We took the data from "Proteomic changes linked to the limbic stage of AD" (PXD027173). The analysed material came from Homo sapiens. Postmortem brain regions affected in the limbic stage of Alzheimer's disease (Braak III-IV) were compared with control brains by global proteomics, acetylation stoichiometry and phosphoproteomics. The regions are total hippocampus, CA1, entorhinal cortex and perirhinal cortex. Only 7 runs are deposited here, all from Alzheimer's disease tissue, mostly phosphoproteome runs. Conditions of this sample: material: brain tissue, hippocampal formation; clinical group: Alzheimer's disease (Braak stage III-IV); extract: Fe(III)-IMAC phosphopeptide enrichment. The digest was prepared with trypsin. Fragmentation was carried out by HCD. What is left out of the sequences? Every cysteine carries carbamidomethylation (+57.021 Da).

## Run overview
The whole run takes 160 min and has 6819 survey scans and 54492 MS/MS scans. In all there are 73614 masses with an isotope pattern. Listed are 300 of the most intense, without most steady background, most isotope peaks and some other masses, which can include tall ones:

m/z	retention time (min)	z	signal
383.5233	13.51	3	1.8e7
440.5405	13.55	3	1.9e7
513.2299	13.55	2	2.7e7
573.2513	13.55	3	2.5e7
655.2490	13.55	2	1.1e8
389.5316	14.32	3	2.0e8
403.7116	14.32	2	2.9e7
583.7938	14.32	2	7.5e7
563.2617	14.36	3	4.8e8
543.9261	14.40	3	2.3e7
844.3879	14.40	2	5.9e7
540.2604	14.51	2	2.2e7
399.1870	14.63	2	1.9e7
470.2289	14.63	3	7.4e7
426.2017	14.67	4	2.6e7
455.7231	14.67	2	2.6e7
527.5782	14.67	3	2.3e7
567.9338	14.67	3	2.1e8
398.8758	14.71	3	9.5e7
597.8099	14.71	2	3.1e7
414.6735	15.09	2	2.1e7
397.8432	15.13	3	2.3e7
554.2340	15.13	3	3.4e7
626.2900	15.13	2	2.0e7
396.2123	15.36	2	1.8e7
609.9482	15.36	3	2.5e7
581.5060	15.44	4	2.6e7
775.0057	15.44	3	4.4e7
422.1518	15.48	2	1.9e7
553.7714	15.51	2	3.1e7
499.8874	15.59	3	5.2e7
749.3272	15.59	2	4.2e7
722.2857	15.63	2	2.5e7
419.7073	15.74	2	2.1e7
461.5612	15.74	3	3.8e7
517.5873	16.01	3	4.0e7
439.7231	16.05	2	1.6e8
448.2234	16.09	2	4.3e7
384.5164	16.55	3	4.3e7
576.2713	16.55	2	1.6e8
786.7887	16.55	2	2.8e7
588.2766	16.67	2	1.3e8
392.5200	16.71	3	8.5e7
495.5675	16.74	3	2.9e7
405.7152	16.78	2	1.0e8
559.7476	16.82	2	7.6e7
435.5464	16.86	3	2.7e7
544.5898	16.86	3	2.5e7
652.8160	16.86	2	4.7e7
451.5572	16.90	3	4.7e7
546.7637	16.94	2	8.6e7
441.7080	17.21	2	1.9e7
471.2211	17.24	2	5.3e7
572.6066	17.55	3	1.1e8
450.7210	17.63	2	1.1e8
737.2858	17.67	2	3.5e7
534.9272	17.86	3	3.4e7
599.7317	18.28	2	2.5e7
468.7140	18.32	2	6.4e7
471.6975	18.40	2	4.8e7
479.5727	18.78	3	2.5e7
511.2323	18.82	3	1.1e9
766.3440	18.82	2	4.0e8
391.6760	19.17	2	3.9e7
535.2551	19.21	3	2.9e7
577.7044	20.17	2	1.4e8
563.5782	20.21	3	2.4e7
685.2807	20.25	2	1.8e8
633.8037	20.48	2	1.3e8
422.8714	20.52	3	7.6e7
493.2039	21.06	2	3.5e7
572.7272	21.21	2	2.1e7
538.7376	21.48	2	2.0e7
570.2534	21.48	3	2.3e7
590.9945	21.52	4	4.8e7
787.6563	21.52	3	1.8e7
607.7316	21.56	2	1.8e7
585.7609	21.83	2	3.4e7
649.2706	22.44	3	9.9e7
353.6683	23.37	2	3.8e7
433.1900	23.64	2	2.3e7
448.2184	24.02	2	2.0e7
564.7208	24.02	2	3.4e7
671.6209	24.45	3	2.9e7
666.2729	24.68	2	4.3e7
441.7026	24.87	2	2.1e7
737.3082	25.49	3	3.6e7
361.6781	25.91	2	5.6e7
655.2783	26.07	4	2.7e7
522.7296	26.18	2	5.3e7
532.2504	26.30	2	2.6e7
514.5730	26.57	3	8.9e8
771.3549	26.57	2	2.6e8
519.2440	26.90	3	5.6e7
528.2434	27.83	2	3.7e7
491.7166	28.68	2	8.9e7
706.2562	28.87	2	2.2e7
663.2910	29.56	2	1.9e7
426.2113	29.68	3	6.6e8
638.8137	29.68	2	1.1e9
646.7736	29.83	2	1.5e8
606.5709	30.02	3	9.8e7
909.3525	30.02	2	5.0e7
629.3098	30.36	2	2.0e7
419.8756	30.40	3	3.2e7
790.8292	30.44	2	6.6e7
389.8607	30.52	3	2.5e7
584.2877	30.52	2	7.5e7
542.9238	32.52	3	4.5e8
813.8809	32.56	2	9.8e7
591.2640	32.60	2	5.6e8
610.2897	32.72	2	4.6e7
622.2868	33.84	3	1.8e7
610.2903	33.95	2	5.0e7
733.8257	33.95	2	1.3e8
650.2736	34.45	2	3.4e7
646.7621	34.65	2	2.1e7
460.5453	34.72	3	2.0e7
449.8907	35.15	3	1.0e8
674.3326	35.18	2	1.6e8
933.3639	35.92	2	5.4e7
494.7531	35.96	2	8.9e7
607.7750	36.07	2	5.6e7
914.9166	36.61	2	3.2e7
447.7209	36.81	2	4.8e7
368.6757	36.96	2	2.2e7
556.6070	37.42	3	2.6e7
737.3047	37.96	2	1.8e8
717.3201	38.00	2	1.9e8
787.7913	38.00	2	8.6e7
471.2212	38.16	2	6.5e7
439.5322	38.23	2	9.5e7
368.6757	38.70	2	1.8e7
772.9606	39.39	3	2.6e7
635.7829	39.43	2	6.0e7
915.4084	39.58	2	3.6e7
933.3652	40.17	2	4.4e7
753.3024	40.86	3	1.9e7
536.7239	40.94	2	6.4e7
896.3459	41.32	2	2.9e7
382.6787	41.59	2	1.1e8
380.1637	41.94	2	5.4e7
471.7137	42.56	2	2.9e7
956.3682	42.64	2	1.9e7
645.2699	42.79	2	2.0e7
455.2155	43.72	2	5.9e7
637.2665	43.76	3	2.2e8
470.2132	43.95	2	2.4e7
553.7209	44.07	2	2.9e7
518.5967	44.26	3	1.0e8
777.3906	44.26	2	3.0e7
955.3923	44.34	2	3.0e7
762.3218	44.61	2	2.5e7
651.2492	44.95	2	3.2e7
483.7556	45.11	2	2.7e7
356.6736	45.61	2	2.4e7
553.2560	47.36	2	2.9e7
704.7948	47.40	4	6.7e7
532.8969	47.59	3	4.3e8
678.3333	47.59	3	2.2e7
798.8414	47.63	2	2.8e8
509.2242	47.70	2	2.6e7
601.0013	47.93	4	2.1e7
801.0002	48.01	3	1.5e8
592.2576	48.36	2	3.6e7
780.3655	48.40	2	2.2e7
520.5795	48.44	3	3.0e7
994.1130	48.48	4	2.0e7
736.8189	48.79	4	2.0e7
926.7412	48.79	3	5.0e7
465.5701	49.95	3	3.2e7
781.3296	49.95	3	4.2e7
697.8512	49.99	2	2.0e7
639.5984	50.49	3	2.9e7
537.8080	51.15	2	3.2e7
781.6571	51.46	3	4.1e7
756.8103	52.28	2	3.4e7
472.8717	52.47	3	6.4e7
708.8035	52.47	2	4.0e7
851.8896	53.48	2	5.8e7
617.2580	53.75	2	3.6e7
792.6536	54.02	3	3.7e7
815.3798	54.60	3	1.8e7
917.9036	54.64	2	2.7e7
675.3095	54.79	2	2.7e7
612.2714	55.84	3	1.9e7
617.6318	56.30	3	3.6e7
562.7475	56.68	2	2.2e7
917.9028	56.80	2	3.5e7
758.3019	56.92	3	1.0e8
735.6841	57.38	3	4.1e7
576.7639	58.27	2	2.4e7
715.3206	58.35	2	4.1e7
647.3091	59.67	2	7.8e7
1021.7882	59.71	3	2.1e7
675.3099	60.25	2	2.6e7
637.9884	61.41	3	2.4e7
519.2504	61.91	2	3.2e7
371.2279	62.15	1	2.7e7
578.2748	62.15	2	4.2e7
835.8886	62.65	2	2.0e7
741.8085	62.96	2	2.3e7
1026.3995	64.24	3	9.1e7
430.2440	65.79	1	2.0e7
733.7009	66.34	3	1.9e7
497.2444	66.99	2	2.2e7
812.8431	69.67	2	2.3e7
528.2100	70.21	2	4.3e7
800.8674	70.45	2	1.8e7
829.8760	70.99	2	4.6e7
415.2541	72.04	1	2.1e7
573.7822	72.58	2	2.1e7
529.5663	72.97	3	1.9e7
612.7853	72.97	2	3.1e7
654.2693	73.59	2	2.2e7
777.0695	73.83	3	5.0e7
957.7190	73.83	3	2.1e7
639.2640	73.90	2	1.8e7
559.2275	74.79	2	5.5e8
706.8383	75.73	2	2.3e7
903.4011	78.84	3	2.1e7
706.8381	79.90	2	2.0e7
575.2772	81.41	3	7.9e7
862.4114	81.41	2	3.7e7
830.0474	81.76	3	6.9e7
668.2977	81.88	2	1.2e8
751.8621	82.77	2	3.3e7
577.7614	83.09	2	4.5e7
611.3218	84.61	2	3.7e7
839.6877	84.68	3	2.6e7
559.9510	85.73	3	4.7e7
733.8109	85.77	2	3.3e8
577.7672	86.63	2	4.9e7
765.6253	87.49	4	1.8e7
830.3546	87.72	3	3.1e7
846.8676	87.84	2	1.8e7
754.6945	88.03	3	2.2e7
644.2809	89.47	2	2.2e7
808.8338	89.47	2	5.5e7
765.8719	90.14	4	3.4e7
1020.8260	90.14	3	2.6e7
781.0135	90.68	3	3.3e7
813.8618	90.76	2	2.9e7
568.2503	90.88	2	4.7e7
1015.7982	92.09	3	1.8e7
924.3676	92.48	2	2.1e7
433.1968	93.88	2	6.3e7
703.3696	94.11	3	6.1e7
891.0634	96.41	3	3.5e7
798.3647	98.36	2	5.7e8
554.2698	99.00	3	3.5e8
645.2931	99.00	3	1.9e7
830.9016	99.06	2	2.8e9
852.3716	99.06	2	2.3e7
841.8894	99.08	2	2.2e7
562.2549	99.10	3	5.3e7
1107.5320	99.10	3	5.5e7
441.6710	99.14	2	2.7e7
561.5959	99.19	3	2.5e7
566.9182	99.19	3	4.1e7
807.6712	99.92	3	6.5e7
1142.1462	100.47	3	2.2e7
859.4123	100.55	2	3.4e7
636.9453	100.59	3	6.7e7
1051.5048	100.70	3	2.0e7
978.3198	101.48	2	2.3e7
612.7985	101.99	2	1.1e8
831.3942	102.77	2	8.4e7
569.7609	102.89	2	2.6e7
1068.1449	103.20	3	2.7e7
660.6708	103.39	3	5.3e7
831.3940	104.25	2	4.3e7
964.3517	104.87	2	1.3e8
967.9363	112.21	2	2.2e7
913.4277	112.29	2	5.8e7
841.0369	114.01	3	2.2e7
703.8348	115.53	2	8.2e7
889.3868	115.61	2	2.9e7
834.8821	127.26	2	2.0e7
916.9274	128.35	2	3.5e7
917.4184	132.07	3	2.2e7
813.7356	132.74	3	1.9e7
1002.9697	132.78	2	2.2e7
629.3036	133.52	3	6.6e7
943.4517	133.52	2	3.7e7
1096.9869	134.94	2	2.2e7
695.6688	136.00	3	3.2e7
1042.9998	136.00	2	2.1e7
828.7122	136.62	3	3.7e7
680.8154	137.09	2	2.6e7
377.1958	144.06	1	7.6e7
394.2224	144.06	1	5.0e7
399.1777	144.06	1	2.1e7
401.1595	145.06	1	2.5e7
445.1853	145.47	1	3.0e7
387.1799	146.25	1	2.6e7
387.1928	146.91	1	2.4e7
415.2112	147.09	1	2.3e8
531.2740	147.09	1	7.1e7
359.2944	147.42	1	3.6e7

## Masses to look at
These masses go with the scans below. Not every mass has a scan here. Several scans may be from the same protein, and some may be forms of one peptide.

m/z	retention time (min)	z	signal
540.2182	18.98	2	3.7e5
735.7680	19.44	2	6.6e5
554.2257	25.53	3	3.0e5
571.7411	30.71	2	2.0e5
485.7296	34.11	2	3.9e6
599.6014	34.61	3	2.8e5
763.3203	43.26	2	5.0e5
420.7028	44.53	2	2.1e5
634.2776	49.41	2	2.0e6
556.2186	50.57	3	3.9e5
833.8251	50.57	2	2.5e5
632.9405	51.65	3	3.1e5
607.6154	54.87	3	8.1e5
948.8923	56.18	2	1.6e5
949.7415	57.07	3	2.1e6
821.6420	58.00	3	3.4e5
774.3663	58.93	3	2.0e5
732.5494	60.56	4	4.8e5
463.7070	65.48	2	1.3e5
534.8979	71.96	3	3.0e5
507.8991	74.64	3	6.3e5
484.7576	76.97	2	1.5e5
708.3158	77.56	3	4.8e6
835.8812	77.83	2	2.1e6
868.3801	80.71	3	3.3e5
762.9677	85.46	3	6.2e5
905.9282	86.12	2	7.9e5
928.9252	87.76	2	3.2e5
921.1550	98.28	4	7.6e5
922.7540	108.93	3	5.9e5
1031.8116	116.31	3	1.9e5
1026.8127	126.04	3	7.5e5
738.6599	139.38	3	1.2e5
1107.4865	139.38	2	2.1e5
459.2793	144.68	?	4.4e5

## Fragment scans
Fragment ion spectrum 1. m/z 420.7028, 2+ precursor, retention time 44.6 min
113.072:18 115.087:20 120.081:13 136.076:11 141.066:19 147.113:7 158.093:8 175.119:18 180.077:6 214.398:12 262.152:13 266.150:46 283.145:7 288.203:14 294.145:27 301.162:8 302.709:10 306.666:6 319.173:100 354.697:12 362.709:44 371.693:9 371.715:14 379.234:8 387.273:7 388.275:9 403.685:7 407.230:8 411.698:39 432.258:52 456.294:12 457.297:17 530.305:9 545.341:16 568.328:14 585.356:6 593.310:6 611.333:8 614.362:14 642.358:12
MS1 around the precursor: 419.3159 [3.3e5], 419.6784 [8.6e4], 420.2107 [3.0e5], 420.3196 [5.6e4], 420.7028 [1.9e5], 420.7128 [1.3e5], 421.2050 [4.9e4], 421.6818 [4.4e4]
Hits:
1. QS[Phospho]LLGSR: 0.99
Marked peaks: y1-NH3 at 158.093, y1 at 175.119, y2 at 262.152, y3-H2O at 301.162, y3 at 319.173, precursor-H3PO4++ at 371.715, precursor-H2O++ at 411.698, y4 at 432.258, y5 at 545.341, y6-H3PO4 at 614.362

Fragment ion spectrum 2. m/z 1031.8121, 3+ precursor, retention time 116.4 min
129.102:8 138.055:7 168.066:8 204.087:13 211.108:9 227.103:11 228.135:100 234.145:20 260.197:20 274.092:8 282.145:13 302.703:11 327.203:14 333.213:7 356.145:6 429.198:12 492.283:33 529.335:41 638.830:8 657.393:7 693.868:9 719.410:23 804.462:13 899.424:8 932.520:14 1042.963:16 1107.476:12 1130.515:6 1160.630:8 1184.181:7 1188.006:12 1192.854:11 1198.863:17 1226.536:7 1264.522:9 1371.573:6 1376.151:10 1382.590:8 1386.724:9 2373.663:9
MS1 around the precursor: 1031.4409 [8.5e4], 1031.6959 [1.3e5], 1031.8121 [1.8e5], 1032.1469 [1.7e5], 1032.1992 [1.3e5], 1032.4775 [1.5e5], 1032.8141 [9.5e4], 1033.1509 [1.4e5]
Hits:
1. VQPPSPLPSSM[Oxidation]DSNSS[Phospho]PEEVQFQPVVSK: 0.45
2. VQPPSPLPSSM[Oxidation]DSNS[Phospho]SPEEVQFQPVVSK: 0.15
3. VQPPSPLPSSM[Oxidation]DS[Phospho]NSSPEEVQFQPVVSK: 0.10
4. VQPPSPLPSS[Phospho]M[Oxidation]DSNSSPEEVQFQPVVSK: 0.10
Marked peaks (first sequence): y1-H2O at 129.102, b2-NH3 at 211.108, int(PE) at 227.103, b2 at 228.135, y2 at 234.145, int(PPS) at 282.145, y3 at 333.213, int(PEE) at 356.145, int(PPSPL) at 492.283, y5 at 529.335, y6 at 657.393, y12++ at 693.868, b7 at 719.410, y7 at 804.462, y8 at 932.520, y10 at 1160.630, y21++ at 1188.006, y12 at 1386.724

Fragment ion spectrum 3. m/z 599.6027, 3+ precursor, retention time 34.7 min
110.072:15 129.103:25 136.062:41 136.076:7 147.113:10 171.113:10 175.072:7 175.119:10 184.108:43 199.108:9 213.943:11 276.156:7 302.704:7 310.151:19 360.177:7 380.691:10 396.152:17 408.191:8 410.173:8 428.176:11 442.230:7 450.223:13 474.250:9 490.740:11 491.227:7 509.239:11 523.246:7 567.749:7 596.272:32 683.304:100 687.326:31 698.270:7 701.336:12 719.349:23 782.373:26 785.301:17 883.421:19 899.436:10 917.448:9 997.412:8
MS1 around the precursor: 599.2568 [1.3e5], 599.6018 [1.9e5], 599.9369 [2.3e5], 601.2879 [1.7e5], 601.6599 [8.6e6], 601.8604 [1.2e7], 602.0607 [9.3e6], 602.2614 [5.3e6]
Hits:
1. LPHSQSS[Phospho]PTVSSTCTK: 0.45
2. LPHSQS[Phospho]SPTVSSTCTK: 0.35
3. LPHS[Phospho]QSSPTVSSTCTK: 0.15
Marked peaks (first sequence): immonium H at 110.072, y1-H2O at 129.103, y1 at 147.113, int(PT-CO) at 171.113, int(SS) at 175.072, int(PT) at 199.108, b7-H3PO4++ at 360.177, y3 at 408.191, y9++ at 490.740, y4-H2O at 491.227, y4 at 509.239, y5 at 596.272, y6 at 683.304, b7-H3PO4 at 719.349, y7 at 782.373, y8 at 883.421, b9-H3PO4 at 917.448, b9-H2O at 997.412

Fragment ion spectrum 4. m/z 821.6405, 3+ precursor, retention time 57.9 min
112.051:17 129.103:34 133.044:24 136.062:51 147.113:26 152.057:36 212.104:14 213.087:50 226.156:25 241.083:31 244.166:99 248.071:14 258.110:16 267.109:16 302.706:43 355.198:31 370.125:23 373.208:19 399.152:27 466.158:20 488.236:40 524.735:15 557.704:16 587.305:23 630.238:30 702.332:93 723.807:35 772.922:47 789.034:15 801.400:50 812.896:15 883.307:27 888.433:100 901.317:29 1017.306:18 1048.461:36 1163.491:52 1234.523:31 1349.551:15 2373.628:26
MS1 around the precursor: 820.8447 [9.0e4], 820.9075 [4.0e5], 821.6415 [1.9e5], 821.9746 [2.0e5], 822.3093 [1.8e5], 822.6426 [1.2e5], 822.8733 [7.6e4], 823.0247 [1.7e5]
Hits:
1. QEES[Phospho]SSSSDPDADCSVDVDEPK: 0.35
2. QEESS[Phospho]SSSDPDADCSVDVDEPK: 0.30
3. QEESSS[Phospho]SSDPDADCSVDVDEPK: 0.20
4. QEESSSS[Phospho]SDPDADCSVDVDEPK: 0.10
Marked peaks (first sequence): y1-H2O at 129.103, immonium C(cam) at 133.044, y1 at 147.113, int(DP) at 213.087, y2-H2O at 226.156, b2-NH3 at 241.083, y2 at 244.166, int(CS) at 248.071, b2 at 258.110, y3-H2O at 355.198, b3-NH3 at 370.125, y3 at 373.208, int(DPDA) at 399.152, y4 at 488.236, y9++ at 524.735, y5 at 587.305, b6-H3PO4 at 630.238, y6 at 702.332, y13++ at 723.807, y7 at 801.400, y8 at 888.433, b9 at 1017.306, y9 at 1048.461, y10 at 1163.491, y11 at 1234.523, y12 at 1349.551

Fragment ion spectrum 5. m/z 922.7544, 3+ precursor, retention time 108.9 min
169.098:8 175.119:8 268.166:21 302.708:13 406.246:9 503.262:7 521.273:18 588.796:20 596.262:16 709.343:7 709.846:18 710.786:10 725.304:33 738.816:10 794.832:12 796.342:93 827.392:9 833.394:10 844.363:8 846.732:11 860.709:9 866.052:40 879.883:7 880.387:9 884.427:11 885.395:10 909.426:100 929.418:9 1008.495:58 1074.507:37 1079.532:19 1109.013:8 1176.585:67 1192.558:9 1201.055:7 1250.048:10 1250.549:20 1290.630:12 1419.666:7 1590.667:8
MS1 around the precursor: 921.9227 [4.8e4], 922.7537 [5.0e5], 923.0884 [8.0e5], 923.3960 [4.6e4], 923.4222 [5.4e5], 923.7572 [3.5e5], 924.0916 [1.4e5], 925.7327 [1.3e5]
Hits:
1. IGPPSS[Phospho]PSATDKEENPAVLAENCFR: 0.95
Marked peaks: int(PA) at 169.098, y1 at 175.119, b3 at 268.166, b6-H3PO4 at 521.273, y10++ at 588.796, y4 at 596.262, y5 at 725.304, b14++ at 738.816, y6 at 796.342, b16++ at 844.363, y23+++ at 866.052, b17++ at 879.883, b17++ iso1 at 880.387, y7 at 909.426, b18++ at 929.418, y8 at 1008.495, y19++ at 1074.507, y9 at 1079.532, y20-H3PO4++ at 1109.013, y10 at 1176.585, y22-H3PO4++ at 1201.055, y22++ at 1250.048, y22++ iso1 at 1250.549, y11 at 1290.630, y12 at 1419.666, b15 at 1590.667

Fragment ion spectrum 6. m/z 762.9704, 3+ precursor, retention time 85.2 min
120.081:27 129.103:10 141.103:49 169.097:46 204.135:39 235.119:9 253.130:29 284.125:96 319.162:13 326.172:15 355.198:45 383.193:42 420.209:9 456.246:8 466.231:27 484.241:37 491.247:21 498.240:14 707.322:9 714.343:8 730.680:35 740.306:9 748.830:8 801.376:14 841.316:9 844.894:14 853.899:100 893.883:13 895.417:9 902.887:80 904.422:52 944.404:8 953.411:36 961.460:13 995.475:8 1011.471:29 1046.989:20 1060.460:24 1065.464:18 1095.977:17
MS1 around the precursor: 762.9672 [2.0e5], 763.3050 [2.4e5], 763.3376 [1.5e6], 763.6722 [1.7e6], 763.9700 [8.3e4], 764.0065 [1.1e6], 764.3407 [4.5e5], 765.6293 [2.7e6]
Hits:
1. AES[Phospho]PQADCPSESFSSSSSLPH: 0.30
2. AESPQADCPSES[Phospho]FSSSSSLPH: 0.20
3. AESPQADCPS[Phospho]ESFSSSSSLPH: 0.05
Marked peaks (first sequence): immonium F at 120.081, y2-H2O at 235.119, y2 at 253.130, y7 at 714.343, y8 at 801.376, b8-H3PO4 at 841.316, y17-H2O++ at 902.887

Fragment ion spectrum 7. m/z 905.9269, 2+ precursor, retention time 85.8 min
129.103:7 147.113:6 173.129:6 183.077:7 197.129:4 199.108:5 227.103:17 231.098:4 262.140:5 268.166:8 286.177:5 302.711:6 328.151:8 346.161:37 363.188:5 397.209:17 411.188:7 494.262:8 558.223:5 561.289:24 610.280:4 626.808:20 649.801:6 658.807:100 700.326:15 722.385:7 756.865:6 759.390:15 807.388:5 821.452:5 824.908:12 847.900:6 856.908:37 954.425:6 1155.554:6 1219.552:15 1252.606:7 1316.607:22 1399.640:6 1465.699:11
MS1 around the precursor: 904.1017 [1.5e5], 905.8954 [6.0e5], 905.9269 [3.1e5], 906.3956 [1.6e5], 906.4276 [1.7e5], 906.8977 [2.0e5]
Hits:
1. KTS[Phospho]LVIVESADNQPET: 0.40
2. KT[Phospho]SLVIVESADNQPET: 0.20
Marked peaks (first sequence): y2-H2O at 231.098, y3-H2O at 328.151, y3 at 346.161, b6 at 722.385, b7 at 821.452, b13 at 1465.699

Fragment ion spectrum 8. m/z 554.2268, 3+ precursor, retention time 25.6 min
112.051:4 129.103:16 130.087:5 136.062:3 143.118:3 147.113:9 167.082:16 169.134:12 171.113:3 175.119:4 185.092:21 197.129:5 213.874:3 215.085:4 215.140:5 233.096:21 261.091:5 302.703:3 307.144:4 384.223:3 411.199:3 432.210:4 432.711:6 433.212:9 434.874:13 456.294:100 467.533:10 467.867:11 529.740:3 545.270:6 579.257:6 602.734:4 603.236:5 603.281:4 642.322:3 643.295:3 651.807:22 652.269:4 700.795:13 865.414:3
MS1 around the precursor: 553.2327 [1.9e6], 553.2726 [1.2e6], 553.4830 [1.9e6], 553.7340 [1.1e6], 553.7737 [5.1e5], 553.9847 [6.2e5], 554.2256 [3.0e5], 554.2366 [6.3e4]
Hits:
1. EMPVCRQT[Phospho]GNTCK: 0.95
Marked peaks: y1-H2O at 129.103, y1-NH3 at 130.087, y1 at 147.113, a2 at 233.096, b2 at 261.091, y2 at 307.144, y11+++ at 467.533, y11+++ iso1 at 467.867, y5 at 579.257, y9++ at 602.734, y9++ iso1 at 603.236, y10-H3PO4++ at 603.281, y11-H3PO4++ at 651.807, y10++ at 652.269, y11++ at 700.795

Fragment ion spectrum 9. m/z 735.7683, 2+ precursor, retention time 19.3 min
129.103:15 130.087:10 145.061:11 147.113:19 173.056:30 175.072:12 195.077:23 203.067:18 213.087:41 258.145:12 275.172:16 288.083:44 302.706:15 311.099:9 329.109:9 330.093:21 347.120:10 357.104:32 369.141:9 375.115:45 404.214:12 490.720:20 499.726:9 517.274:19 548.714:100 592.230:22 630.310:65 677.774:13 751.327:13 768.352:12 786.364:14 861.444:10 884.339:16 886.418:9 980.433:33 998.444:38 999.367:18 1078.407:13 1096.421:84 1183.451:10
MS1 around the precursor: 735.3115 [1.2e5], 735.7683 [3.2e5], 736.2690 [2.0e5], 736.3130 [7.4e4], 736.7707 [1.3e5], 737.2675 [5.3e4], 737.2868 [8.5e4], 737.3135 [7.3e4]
Hits:
1. GDDSPDSS[Phospho]PEEQK: 0.80
2. GDDSPDS[Phospho]SPEEQK: 0.20
Marked peaks (first sequence): y1-H2O at 129.103, y1-NH3 at 130.087, a2 at 145.061, y1 at 147.113, b2 at 173.056, int(DS-CO) at 175.072, int(DS) at 203.067, int(PD) at 213.087, y2-NH3 at 258.145, y2 at 275.172, b3 at 288.083, a4 at 347.120, b4-H2O at 357.104, b4 at 375.115, y3 at 404.214, y9-H3PO4++ at 499.726, y9++ at 548.714, y10++ at 592.230, y5 at 630.310, y7-H3PO4 at 786.364, y7 at 884.339, y9-H3PO4 at 998.444, y8 at 999.367, y9-H2O at 1078.407, y9 at 1096.421, y10 at 1183.451

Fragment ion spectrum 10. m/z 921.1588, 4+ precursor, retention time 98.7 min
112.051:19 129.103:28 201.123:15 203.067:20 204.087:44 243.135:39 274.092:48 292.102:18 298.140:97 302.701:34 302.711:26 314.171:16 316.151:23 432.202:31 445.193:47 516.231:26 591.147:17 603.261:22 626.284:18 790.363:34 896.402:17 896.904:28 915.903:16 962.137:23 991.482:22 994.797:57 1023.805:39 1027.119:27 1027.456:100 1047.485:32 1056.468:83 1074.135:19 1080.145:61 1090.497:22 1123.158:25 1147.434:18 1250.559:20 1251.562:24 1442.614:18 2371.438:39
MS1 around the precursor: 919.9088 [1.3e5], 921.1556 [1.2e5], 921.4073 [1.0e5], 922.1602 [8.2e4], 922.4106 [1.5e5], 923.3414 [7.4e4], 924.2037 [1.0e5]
Hits:
1. DSLEASPVLEDNSSHKT[Phospho]PDSLEPSPLKES[Phospho]PCR: 0.30
2. DSLEASPVLEDNS[Phospho]SHKTPDSLEPSPLKES[Phospho]PCR: 0.20
3. DSLEASPVLEDNSS[Phospho]HKTPDSLEPSPLKES[Phospho]PCR: 0.20
4. DSLEASPVLEDNSSHKT[Phospho]PDSLEPS[Phospho]PLKESPCR: 0.10
Marked peaks (first sequence): b2 at 203.067, b3-H2O at 298.140, int(LEA) at 314.171, b3 at 316.151, y3 at 432.202, b4 at 445.193, b5 at 516.231, b6 at 603.261, y13++ at 790.363, y15++ at 896.402, y15++ iso1 at 896.904, y26+++ at 1027.119, y10 at 1250.559, y10 iso1 at 1251.562

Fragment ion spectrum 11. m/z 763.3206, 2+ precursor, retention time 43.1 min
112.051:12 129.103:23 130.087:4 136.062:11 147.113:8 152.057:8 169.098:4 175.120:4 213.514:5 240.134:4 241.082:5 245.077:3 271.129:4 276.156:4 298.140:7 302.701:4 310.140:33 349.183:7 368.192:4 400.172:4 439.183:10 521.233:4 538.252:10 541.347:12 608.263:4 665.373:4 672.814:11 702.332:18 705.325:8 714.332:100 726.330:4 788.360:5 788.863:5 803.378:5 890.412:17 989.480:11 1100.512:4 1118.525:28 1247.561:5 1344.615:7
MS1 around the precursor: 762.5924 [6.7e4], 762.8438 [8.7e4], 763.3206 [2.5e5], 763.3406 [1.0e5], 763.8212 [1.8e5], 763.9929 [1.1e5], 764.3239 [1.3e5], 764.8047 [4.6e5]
Hits:
1. T[Phospho]PEEVSTPAEEEK: 0.99
Marked peaks: y1-H2O at 129.103, y1-NH3 at 130.087, y1 at 147.113, int(PA) at 169.098, y2 at 276.156, int(PAE) at 298.140, b3-H3PO4 at 310.140, b4-H3PO4 at 439.183, b5-H3PO4 at 538.252, y12++ at 672.814, y6 at 702.332, precursor-H3PO4++ at 714.332, b7-H3PO4 at 726.330, y7 at 803.378, y8 at 890.412, y9 at 989.480, y10-H2O at 1100.512, y10 at 1118.525, y11 at 1247.561, y12 at 1344.615

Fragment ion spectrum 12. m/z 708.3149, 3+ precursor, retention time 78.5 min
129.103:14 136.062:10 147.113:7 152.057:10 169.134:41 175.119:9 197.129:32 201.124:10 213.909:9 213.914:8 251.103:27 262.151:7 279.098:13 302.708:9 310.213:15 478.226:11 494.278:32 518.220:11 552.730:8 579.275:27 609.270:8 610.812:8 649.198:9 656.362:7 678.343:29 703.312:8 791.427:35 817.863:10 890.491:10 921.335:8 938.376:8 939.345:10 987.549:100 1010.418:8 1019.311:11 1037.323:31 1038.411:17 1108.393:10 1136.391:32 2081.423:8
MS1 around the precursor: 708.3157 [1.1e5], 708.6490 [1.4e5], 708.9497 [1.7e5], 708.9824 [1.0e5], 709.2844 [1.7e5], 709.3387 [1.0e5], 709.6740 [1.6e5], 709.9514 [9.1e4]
Hits:
1. HTGS[Phospho]GEDESGVPVLVTSESR: 0.50
2. HT[Phospho]GSGEDESGVPVLVTSESR: 0.45
Marked peaks (first sequence): int(VP-CO) at 169.134, y1 at 175.119, int(VP) at 197.129, int(VT) at 201.124, y2 at 262.151, int(PVL) at 310.213, y4 at 478.226, y9++ at 494.278, y5 at 579.275, b6 at 649.198, y6 at 678.343, y7 at 791.427, y8 at 890.491, b10-H3PO4 at 939.345, y9 at 987.549, b10-H2O at 1019.311, b10 at 1037.323, b11-H3PO4 at 1038.411, a11 at 1108.393, b11 at 1136.391

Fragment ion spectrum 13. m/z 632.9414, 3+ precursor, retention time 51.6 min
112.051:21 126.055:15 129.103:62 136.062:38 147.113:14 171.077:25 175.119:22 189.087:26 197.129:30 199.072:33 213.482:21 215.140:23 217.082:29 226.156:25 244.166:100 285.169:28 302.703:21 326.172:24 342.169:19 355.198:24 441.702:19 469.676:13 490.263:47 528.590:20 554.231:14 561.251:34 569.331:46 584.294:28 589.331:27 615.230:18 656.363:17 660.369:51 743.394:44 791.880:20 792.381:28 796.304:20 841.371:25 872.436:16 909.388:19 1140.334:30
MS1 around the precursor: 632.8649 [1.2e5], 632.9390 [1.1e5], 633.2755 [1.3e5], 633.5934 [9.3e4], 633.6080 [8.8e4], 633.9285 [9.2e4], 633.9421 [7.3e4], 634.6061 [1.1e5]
Hits:
1. ESPCRDS[Phospho]LESSPVEPK: 0.85
Marked peaks: y1-H2O at 129.103, y1 at 147.113, a2 at 189.087, b2-H2O at 199.072, b2 at 217.082, y2-H2O at 226.156, y2 at 244.166, y5++ at 285.169, int(PVE) at 326.172, y3-H2O at 355.198, y5 at 569.331, y6 at 656.363, y7 at 743.394, y14-H3PO4++ at 791.880, y14-H3PO4++ iso1 at 792.381, y8 at 872.436

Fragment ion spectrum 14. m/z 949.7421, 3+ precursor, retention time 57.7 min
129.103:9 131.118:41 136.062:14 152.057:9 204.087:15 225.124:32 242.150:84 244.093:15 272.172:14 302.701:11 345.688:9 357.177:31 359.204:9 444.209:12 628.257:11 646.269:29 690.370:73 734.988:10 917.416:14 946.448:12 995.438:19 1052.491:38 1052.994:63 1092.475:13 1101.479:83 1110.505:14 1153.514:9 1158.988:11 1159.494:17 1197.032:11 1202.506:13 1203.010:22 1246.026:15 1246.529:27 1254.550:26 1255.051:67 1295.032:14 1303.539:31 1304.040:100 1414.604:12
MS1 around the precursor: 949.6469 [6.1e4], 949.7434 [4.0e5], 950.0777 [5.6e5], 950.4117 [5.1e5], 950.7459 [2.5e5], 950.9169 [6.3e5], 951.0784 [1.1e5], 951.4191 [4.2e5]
Hits:
1. LQDSSDPDTGSEEEGSSRLS[Phospho]PPHSPR: 0.55
2. LQDSSDPDTGSEEEGSS[Phospho]RLSPPHSPR: 0.10
3. LQDSSDPDTGSEEEGS[Phospho]SRLSPPHSPR: 0.10
4. LQDSSDPDTGS[Phospho]EEEGSSRLSPPHSPR: 0.10
Marked peaks (first sequence): b2-NH3 at 225.124, b2 at 242.150, int(QD) at 244.093, y2 at 272.172, y6++ at 345.688, b3 at 357.177, y3 at 359.204, b4 at 444.209, b6-H2O at 628.257, b6 at 646.269, y6 at 690.370, y18-H3PO4++ at 946.448, y18++ at 995.438, y20-H3PO4++ at 1052.491, y20-H3PO4++ iso1 at 1052.994, y20-H2O++ at 1092.475, y20++ at 1101.479, y22-H3PO4++ at 1153.514, y21++ at 1158.988, y21++ iso1 at 1159.494, y23-H3PO4++ at 1197.032, y22++ at 1202.506, y22++ iso1 at 1203.010, y23++ at 1246.026, y23++ iso1 at 1246.529, y24-H3PO4++ at 1254.550, y24-H3PO4++ iso1 at 1255.051, y24-NH3++ at 1295.032, y24++ at 1303.539

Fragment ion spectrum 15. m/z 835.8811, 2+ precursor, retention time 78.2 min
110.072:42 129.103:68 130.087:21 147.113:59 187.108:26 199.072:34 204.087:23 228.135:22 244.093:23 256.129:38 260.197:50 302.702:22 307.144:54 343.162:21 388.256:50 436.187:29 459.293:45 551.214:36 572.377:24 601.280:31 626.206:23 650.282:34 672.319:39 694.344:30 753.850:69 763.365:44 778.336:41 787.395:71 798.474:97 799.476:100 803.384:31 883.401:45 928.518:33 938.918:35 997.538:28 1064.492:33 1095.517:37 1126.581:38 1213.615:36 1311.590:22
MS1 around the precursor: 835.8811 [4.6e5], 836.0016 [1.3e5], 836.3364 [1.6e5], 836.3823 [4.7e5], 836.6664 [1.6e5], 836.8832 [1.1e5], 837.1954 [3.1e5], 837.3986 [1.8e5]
Hits:
1. VSSSSES[Phospho]EPELAQLK: 0.45
2. VSSSS[Phospho]ESEPELAQLK: 0.25
3. VSS[Phospho]SSESEPELAQLK: 0.20
4. VSSS[Phospho]SESEPELAQLK: 0.10
Marked peaks (first sequence): y1-H2O at 129.103, y1-NH3 at 130.087, y1 at 147.113, b2 at 187.108, b3-H2O at 256.129, y2 at 260.197, b4-H2O at 343.162, y3 at 388.256, y4 at 459.293, y5 at 572.377, y7 at 798.474, y7 iso1 at 799.476

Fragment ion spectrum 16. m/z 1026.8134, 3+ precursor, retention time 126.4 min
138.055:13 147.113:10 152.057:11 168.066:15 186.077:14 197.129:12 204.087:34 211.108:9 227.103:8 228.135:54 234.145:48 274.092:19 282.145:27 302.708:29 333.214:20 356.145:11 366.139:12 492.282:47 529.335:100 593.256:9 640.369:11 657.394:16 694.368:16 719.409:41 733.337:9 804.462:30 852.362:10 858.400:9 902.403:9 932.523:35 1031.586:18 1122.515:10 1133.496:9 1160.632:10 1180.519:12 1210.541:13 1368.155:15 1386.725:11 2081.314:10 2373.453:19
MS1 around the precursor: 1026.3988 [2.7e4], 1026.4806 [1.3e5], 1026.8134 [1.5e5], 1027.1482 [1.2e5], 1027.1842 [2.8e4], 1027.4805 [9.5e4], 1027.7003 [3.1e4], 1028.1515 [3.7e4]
Hits:
1. VQPPSPLPSSMDSNSS[Phospho]PEEVQFQPVVSK selected as M+1: 0.50
2. VQPPSPLPSSMDSNS[Phospho]SPEEVQFQPVVSK selected as M+1: 0.15
3. VQPPSPLPSSMDS[Phospho]NSSPEEVQFQPVVSK selected as M+1: 0.05
4. VQPPSPLPSS[Phospho]MDSNSSPEEVQFQPVVSK selected as M+1: 0.05
Marked peaks (first sequence): y1 at 147.113, int(PV) at 197.129, b2-NH3 at 211.108, int(PE) at 227.103, b2 at 228.135, y2 at 234.145, int(PPS) at 282.145, y3 at 333.214, int(PEE) at 356.145, int(PPSPL) at 492.282, y5 at 529.335, y6-NH3 at 640.369, y6 at 657.394, b7 at 719.409, y7 at 804.462, y8 at 932.523, y9 at 1031.586, y10 at 1160.632, y12 at 1386.725

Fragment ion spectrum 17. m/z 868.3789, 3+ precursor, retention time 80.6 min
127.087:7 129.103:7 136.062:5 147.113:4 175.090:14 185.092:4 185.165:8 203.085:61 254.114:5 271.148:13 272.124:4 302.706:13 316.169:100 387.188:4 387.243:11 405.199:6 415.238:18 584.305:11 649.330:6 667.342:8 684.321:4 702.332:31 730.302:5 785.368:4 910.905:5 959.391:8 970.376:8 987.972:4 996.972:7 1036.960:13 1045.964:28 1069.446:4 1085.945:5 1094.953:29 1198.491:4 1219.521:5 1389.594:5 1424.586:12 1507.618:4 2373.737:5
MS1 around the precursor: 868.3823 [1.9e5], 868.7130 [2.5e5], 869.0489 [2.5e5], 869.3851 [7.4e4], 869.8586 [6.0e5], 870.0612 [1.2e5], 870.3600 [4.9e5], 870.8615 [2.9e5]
Hits:
1. AMIVPSSPSKT[Phospho]PEEVST[Phospho]PAEEEK: 0.45
2. AMIVPSSPS[Phospho]KTPEEVST[Phospho]PAEEEK: 0.20
3. AMIVPSSPSKT[Phospho]PEEVS[Phospho]TPAEEEK: 0.15
4. AMIVPSS[Phospho]PSKTPEEVST[Phospho]PAEEEK: 0.05
Marked peaks (first sequence): y1-H2O at 129.103, y1 at 147.113, a2 at 175.090, int(PS) at 185.092, b2 at 203.085, int(PSS-H2O) at 254.114, int(PSS) at 272.124, b3 at 316.169, y3-H2O at 387.188, a4 at 387.243, y3 at 405.199, b4 at 415.238, int(PSSPSK) at 584.305, y6-H2O at 684.321, y6 at 702.332, y7-H3PO4 at 785.368, y16++ at 959.391, y8 at 970.376, y19-H3PO4++ at 1045.964, y9 at 1069.446, y19-H2O++ at 1085.945, y19++ at 1094.953, y10 at 1198.491, y12 at 1424.586, y13-H3PO4 at 1507.618

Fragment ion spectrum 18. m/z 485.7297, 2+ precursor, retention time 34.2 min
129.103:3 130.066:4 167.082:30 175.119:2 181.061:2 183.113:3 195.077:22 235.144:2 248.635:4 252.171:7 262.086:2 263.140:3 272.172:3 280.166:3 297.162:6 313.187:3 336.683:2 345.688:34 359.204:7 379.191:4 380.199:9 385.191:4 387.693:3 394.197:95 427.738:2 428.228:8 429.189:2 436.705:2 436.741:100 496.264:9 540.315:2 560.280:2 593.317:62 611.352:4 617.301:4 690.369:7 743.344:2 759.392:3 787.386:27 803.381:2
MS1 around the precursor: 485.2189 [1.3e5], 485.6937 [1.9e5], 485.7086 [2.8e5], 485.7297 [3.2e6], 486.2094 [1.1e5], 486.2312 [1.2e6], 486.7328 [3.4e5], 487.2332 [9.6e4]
Hits:
1. LS[Phospho]PPHSPR: 0.99
Marked peaks: y1 at 175.119, b2-H3PO4 at 183.113, y4++ at 248.635, y2 at 272.172, b3-H3PO4 at 280.166, y5++ at 297.162, y6-H2O++ at 336.683, y6++ at 345.688, y3 at 359.204, y7-H3PO4++ at 380.199, y7++ at 429.189, precursor-H3PO4++ at 436.741, y4 at 496.264, y5 at 593.317, y6 at 690.369, y7-H3PO4 at 759.392

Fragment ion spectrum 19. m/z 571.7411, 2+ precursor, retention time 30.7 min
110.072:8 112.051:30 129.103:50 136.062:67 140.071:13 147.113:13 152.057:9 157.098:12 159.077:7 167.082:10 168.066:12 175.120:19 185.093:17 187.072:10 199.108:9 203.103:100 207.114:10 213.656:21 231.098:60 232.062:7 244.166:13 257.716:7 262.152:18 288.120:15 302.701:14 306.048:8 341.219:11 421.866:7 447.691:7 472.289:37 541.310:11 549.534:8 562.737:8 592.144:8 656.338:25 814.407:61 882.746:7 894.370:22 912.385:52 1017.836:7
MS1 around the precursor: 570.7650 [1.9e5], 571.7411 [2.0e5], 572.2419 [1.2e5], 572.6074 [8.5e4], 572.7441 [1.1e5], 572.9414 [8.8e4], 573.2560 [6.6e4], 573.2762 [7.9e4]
Hits:
1. TEGTDS[Phospho]PLSR: 0.99
Marked peaks: int(GT) at 159.077, y1 at 175.120, int(EG) at 187.072, a2 at 203.103, b2 at 231.098, y2 at 262.152, b3 at 288.120, y8-H2O++ at 447.691, y4 at 472.289, y5-H3PO4 at 541.310, precursor-H2O++ at 562.737, y6-H3PO4 at 656.338, y8-H3PO4 at 814.407, y8-H2O at 894.370, y8 at 912.385

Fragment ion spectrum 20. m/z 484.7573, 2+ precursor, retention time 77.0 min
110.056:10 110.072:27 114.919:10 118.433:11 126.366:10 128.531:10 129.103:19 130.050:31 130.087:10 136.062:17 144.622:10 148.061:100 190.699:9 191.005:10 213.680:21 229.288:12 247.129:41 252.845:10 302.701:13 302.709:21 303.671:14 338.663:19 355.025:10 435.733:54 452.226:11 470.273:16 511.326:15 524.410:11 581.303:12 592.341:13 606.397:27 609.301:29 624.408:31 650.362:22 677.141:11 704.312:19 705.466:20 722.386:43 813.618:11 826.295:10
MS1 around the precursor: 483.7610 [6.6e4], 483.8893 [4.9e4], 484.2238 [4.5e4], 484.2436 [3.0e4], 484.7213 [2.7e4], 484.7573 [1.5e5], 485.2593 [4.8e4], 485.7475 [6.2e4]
Hits:
1. KTS[Phospho]LVIVE: 0.45
2. KT[Phospho]SLVIVE: 0.30
Marked peaks (first sequence): y1-H2O at 130.050, y1 at 148.061, y2 at 247.129, b5-H3PO4 at 511.326, a5 at 581.303, b5 at 609.301, b6-H3PO4 at 624.408, b6 at 722.386

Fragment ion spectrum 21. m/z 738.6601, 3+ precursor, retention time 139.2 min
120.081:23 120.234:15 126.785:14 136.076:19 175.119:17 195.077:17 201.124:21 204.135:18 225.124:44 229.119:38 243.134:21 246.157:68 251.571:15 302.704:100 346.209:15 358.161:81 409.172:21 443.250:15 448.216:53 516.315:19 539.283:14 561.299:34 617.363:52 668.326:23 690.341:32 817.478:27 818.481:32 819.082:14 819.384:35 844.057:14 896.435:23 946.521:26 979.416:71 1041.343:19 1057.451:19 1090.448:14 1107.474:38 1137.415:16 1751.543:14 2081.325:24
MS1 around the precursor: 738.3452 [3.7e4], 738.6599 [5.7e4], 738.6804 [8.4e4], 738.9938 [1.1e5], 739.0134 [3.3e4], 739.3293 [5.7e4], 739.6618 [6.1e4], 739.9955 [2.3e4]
Hits:
1. [Acetyl]-SLDIQS[Phospho]LDIQCEELSDAR: 0.99
Marked peaks: y1 at 175.119, int(LS) at 201.124, b2-H2O at 225.124, int(LD) at 229.119, b2 at 243.134, y2 at 246.157, b3 at 358.161, y4 at 448.216, y5 at 561.299, b6-H3PO4 at 668.326, y6 at 690.341, y7 at 819.384, b8-H3PO4 at 896.435, y8 at 979.416, y9-NH3 at 1090.448, y9 at 1107.474

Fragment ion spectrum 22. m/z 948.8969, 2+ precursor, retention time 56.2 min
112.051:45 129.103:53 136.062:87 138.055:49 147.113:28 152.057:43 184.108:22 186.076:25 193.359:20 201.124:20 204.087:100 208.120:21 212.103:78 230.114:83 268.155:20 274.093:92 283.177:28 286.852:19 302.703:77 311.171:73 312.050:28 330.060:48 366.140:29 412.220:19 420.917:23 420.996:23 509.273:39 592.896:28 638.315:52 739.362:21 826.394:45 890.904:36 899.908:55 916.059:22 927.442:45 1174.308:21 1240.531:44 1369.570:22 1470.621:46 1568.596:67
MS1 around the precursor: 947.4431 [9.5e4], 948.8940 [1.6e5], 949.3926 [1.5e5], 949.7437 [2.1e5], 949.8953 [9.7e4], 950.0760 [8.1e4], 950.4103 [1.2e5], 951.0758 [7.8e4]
Hits:
1. GATVTEDS[Phospho]ETSTESFQK: 0.98
Marked peaks: y1-H2O at 129.103, y1 at 147.113, int(TV) at 201.124, b3-H2O at 212.103, b3 at 230.114, b4-H2O at 311.171, b5-H2O at 412.220, y4 at 509.273, y5 at 638.315, y6 at 739.362, y7 at 826.394, precursor-H3PO4++ at 899.908, y8 at 927.442, y11-H3PO4 at 1240.531, y12-H3PO4 at 1369.570, y13-H3PO4 at 1470.621, y13 at 1568.596

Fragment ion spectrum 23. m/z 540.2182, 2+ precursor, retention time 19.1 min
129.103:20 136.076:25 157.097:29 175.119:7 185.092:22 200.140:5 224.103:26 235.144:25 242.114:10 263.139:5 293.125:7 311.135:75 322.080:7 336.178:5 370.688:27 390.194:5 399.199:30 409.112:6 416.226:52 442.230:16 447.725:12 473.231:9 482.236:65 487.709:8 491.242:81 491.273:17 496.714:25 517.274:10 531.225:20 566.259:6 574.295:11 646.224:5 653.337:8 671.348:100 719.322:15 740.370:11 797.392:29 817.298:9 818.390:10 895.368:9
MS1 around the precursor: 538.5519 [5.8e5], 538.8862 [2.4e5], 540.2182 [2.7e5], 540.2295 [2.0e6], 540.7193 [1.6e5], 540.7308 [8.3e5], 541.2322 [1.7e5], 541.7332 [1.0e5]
Hits:
1. YVS[Phospho]SEGTEK: 0.55
2. YVSS[Phospho]EGTEK: 0.25
3. YVSSEGT[Phospho]EK: 0.10
Marked peaks (first sequence): y1-H2O at 129.103, immonium Y at 136.076, a2 at 235.144, b2 at 263.139, b5 at 646.224, y7-H3PO4 at 719.322, y7 at 817.298, y8-H3PO4 at 818.390

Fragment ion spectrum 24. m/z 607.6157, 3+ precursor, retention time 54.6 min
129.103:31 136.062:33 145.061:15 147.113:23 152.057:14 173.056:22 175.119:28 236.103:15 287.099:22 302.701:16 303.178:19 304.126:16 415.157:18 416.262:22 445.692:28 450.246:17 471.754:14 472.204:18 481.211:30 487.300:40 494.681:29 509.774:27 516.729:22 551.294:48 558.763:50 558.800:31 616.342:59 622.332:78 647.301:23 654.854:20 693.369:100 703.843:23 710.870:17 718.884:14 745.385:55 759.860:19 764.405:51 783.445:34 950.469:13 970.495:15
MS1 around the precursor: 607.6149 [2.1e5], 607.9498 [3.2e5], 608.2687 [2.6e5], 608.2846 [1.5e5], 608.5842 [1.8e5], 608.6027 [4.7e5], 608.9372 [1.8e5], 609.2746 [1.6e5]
Hits:
1. N[Deamidated]GNQLRS[Phospho]PQEEALQR: 0.90
Marked peaks: a2 at 145.061, b2 at 173.056, y1 at 175.119, b3 at 287.099, y2 at 303.178, b4 at 415.157, y3 at 416.262, y4 at 487.300, y5 at 616.342, y10++ at 647.301, y11-H3PO4++ at 654.854, y11++ at 703.843, y12-H3PO4++ at 718.884, y6 at 745.385, y8 at 970.495

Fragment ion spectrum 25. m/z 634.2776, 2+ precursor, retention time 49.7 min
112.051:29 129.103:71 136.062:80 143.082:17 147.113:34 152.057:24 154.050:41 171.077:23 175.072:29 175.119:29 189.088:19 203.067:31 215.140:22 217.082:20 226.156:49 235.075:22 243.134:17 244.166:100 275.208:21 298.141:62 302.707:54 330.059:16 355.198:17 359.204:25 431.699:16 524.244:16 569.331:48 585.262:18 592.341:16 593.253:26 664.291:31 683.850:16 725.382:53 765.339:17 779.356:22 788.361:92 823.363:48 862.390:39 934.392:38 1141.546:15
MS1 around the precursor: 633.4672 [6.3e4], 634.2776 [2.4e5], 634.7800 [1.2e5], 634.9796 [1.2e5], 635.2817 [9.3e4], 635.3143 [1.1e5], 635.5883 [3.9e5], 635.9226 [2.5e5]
Compared with scan 13, this peptide measures about 629.26 Da lighter. The peaks in common include that scan's y1, y2 and y5.
Hits:
1. DSLESS[Phospho]PVEPK: 0.70
2. DSLES[Phospho]SPVEPK: 0.30
Marked peaks (first sequence): y1-H2O at 129.103, y1 at 147.113, a2 at 175.072, b2 at 203.067, y2-H2O at 226.156, y2 at 244.166, b3-H2O at 298.141, y3-H2O at 355.198, y9-H2O++ at 524.244, y5 at 569.331, y7-H3PO4 at 725.382, y7 at 823.363, y8-H2O at 934.392

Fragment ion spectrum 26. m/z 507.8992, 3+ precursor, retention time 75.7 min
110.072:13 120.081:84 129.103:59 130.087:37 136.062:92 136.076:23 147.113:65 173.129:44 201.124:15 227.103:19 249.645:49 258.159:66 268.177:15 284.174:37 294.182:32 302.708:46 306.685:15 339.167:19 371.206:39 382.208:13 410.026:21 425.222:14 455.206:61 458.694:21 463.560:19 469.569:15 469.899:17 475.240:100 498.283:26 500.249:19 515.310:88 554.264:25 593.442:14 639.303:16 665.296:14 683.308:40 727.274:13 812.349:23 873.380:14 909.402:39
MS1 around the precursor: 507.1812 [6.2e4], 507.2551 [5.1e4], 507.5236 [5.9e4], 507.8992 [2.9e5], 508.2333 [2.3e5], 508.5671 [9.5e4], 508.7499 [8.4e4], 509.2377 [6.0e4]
Hits:
1. KRFT[Phospho]PEEEMFK: 0.99
Marked peaks: immonium F at 120.081, y1-H2O at 129.103, y1-NH3 at 130.087, y1 at 147.113, int(PE) at 227.103, b4-H3PO4++ at 258.159, b2-NH3 at 268.177, y2 at 294.182, b5-H3PO4++ at 306.685, b6-H3PO4++ at 371.206, y3 at 425.222, y7++ at 455.206, precursor-H3PO4+++ at 475.240, b8-H3PO4++ at 500.249, b4-H3PO4 at 515.310, y4 at 554.264, b10-H3PO4++ at 639.303, y5-H2O at 665.296, y5 at 683.308, y6 at 812.349, y7 at 909.402

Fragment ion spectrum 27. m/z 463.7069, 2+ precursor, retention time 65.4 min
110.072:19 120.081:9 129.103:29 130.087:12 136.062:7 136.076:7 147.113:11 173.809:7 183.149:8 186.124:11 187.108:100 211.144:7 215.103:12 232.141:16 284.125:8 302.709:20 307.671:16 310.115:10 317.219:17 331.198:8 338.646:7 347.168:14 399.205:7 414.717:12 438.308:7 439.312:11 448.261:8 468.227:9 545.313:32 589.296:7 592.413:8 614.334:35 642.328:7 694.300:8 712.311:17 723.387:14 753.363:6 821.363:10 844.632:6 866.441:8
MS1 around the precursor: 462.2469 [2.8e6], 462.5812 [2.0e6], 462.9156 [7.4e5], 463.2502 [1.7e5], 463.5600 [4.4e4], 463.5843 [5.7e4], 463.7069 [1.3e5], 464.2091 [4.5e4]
Hits:
1. DVS[Phospho]PMGLK: 0.99
Marked peaks: y1-H2O at 129.103, y1-NH3 at 130.087, y1 at 147.113, a2 at 187.108, b2 at 215.103, b3-H3PO4 at 284.125, y6-H3PO4++ at 307.671, y3 at 317.219, int(PMGL) at 399.205, precursor-H3PO4++ at 414.717, y4 at 448.261, y5 at 545.313, y6-H3PO4 at 614.334, y6-H2O at 694.300, y6 at 712.311

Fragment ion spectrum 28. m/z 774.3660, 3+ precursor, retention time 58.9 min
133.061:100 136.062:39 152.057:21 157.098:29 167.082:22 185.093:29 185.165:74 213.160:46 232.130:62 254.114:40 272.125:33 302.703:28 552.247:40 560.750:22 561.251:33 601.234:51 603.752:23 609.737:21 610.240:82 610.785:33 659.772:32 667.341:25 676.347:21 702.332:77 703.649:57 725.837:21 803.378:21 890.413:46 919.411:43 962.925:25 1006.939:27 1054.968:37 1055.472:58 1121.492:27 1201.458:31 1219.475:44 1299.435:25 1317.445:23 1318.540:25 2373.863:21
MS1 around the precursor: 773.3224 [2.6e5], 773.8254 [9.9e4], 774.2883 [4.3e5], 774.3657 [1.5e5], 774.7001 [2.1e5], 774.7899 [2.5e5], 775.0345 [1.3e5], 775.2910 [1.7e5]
Relative to scan 11, this peptide measures about 795.45 Da heavier. The peaks in common include scan 11's y6, y7 and y8.
Hits:
1. IVPSSPSKT[Phospho]PEEVSTPAEEEK: 0.75
2. IVPSSPS[Phospho]KTPEEVSTPAEEEK: 0.15
Marked peaks (first sequence): a2 at 185.165, b2 at 213.160, int(PSS-H2O) at 254.114, int(PSS) at 272.125, y6 at 702.332, y19+++ at 703.649, y7 at 803.378, y8 at 890.413, y16++ at 919.411, y17++ at 962.925, y19++ at 1054.968, y19++ iso1 at 1055.472

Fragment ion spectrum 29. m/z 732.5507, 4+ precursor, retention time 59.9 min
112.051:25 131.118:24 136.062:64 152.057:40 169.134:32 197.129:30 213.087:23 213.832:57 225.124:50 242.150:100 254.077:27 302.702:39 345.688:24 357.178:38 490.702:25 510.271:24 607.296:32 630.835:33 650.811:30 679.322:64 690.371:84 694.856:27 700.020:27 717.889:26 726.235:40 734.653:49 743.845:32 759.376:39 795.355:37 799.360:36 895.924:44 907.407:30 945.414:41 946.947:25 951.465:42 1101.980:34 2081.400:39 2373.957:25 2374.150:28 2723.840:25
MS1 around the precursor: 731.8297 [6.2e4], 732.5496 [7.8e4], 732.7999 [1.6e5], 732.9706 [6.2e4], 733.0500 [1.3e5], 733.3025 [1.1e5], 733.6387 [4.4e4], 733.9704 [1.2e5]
Hits:
1. LQDSS[Phospho]DPDTGSEEEGSSRLS[Phospho]PPHSPR: 0.45
2. LQDS[Phospho]SDPDTGSEEEGSSRLS[Phospho]PPHSPR: 0.20
3. LQDSS[Phospho]DPDTGSEEEGSS[Phospho]RLSPPHSPR: 0.10
4. LQDSSDPDT[Phospho]GSEEEGSSRLS[Phospho]PPHSPR: 0.05
Marked peaks (first sequence): int(DP) at 213.087, b2-NH3 at 225.124, b2 at 242.150, y6++ at 345.688, b3 at 357.178, y10++ at 607.296, y11++ at 650.811, y12++ at 679.322, y6 at 690.371, y13-H3PO4++ at 694.856, b6 at 726.235, y20+++ at 734.653, y13++ at 743.845, y14-H2O++ at 799.360, y17-H3PO4++ at 895.924

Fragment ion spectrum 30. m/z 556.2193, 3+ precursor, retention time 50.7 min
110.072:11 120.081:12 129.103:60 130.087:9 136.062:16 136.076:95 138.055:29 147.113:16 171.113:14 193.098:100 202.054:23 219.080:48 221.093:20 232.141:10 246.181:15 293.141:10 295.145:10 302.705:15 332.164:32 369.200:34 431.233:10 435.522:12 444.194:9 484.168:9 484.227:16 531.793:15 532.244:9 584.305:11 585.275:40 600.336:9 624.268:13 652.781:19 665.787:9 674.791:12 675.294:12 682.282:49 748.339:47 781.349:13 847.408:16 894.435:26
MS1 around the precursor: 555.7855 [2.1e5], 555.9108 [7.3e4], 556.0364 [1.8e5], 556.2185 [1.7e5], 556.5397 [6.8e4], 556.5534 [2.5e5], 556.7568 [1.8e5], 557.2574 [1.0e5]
Hits:
1. GYTS[Phospho]DSEVYTDHGR: 0.95
Marked peaks: immonium H at 110.072, immonium Y at 136.076, a2 at 193.098, b2 at 221.093, y2 at 232.141, y5++ at 293.141, y3 at 369.200, y4 at 484.227, y9++ at 532.244, y5 at 585.275, y11-H3PO4++ at 624.268, y12-H3PO4++ at 674.791, y12-H3PO4++ iso1 at 675.294, y6 at 748.339, y7 at 847.408

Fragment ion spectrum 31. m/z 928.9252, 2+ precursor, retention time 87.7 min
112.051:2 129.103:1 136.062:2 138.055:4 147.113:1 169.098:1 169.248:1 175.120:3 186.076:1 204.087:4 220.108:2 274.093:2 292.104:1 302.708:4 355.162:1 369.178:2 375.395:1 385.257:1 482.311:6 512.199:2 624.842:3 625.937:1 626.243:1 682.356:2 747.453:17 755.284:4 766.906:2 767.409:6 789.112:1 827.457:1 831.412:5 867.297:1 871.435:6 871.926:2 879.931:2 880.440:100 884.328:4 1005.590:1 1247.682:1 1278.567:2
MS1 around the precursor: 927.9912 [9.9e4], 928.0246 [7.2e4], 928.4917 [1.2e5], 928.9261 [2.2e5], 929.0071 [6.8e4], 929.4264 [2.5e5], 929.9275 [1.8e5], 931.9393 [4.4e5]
Hits:
1. [Acetyl]-S[Phospho]DGLDNEEKPPAPPLR: 0.99
Marked peaks: y1 at 175.120, y3 at 385.257, y4 at 482.311, b5-H3PO4 at 512.199, b6-H3PO4 at 626.243, y7 at 747.453, b7-H3PO4 at 755.284, y14++ at 766.906, precursor-H3PO4++ at 879.931, b8-H3PO4 at 884.328, y11 at 1247.682

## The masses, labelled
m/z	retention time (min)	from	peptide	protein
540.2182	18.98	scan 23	YVS[Phospho]SEGTEK (site uncertain)	ANK2
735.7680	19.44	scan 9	GDDSPDSS[Phospho]PEEQK (site uncertain)	ANK2
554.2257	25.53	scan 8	EMPVCRQT[Phospho]GNTCK	SYP
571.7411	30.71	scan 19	TEGTDS[Phospho]PLSR	DIXDC1
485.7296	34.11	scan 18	LS[Phospho]PPHSPR	ARHGEF2
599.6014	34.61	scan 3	LPHSQSS[Phospho]PTVSSTCTK (site uncertain)	DIXDC1
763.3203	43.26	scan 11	T[Phospho]PEEVSTPAEEEK	ANK2
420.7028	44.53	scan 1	QS[Phospho]LLGSR	ARHGEF2
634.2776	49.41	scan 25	DSLESS[Phospho]PVEPK (site uncertain)	ANK2
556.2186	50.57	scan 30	GYTS[Phospho]DSEVYTDHGR	GBF1
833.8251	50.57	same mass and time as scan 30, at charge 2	GYTS[Phospho]DSEVYTDHGR	GBF1
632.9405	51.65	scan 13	ESPCRDS[Phospho]LESSPVEPK	ANK2
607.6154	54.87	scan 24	N[Deamidated]GNQLRS[Phospho]PQEEALQR	ARHGEF2
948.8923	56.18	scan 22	GATVTEDS[Phospho]ETSTESFQK	ANK2
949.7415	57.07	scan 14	LQDSSDPDTGSEEEGSSRLS[Phospho]PPHSPR (site uncertain)	ARHGEF2
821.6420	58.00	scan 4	QEES[Phospho]SSSSDPDADCSVDVDEPK (site uncertain)	ANK2
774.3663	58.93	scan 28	IVPSSPSKT[Phospho]PEEVSTPAEEEK (site uncertain)	ANK2
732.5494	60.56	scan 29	LQDSS[Phospho]DPDTGSEEEGSSRLS[Phospho]PPHSPR (only a guess)	ARHGEF2, if the peptide is right
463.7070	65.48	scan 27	DVS[Phospho]PMGLK	CACNG4
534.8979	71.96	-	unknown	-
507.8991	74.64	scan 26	KRFT[Phospho]PEEEMFK	ANK2
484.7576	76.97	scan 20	KTS[Phospho]LVIVE (only a guess)	ANK2, if the peptide is right
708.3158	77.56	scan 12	HTGS[Phospho]GEDESGVPVLVTSESR (site uncertain)	ANK2
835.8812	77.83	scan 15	VSSSSES[Phospho]EPELAQLK (site uncertain)	ANK2
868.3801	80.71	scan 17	AMIVPSSPSKT[Phospho]PEEVST[Phospho]PAEEEK (site uncertain)	ANK2
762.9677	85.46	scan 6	AES[Phospho]PQADCPSESFSSSSSLPH (only a guess)	ANK2, if the peptide is right
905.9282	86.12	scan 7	KTS[Phospho]LVIVESADNQPET (only a guess)	ANK2, if the peptide is right
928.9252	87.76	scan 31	[Acetyl]-S[Phospho]DGLDNEEKPPAPPLR	PAK3
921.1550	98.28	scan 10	DSLEASPVLEDNSSHKT[Phospho]PDSLEPSPLKES[Phospho]PCR (only a guess)	ANK2, if the peptide is right
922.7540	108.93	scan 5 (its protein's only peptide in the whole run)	IGPPSS[Phospho]PSATDKEENPAVLAENCFR	EFR3A (rests on one peptide)
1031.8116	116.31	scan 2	VQPPSPLPSSM[Oxidation]DSNSS[Phospho]PEEVQFQPVVSK (only a guess)	ANK2, if the peptide is right
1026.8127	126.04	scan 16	VQPPSPLPSSMDSNSS[Phospho]PEEVQFQPVVSK selected as M+1 (uncertain)	ANK2, if the peptide is right
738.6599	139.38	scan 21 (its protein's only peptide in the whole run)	[Acetyl]-SLDIQS[Phospho]LDIQCEELSDAR	RNH1 (rests on one peptide)
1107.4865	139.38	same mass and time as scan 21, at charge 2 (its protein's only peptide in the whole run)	[Acetyl]-SLDIQS[Phospho]LDIQCEELSDAR	RNH1 (rests on one peptide)
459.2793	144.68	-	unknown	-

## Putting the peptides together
- Scans 1, 14, 18 and 24: 4 peptides of Rho guanine nucleotide exchange factor 2 (ARHGEF2, Q92974). These scans cover residues 132-138, 727-741 and 937-962 of its 986 residues. Scan 29 may belong here too.
- Scans 3 and 19: 2 peptides of Dixin (DIXDC1, Q155Q3). These scans cover residues 256-265 and 587-602 of its 683 residues.
- Scans 4, 9, 11, 12, 13, 15, 17, 22, 23, 25, 26 and 28: 12 peptides of Ankyrin-2 (ANK2, Q01484). These scans cover residues 2293-2309, 2462-2477, 2580-2590, 2617-2658, 2660-2674, 3270-3282, 3787-3809 and 3907-3915 of its 3957 residues. Scans 2, 6, 7, 10, 16 and 20 may belong here too.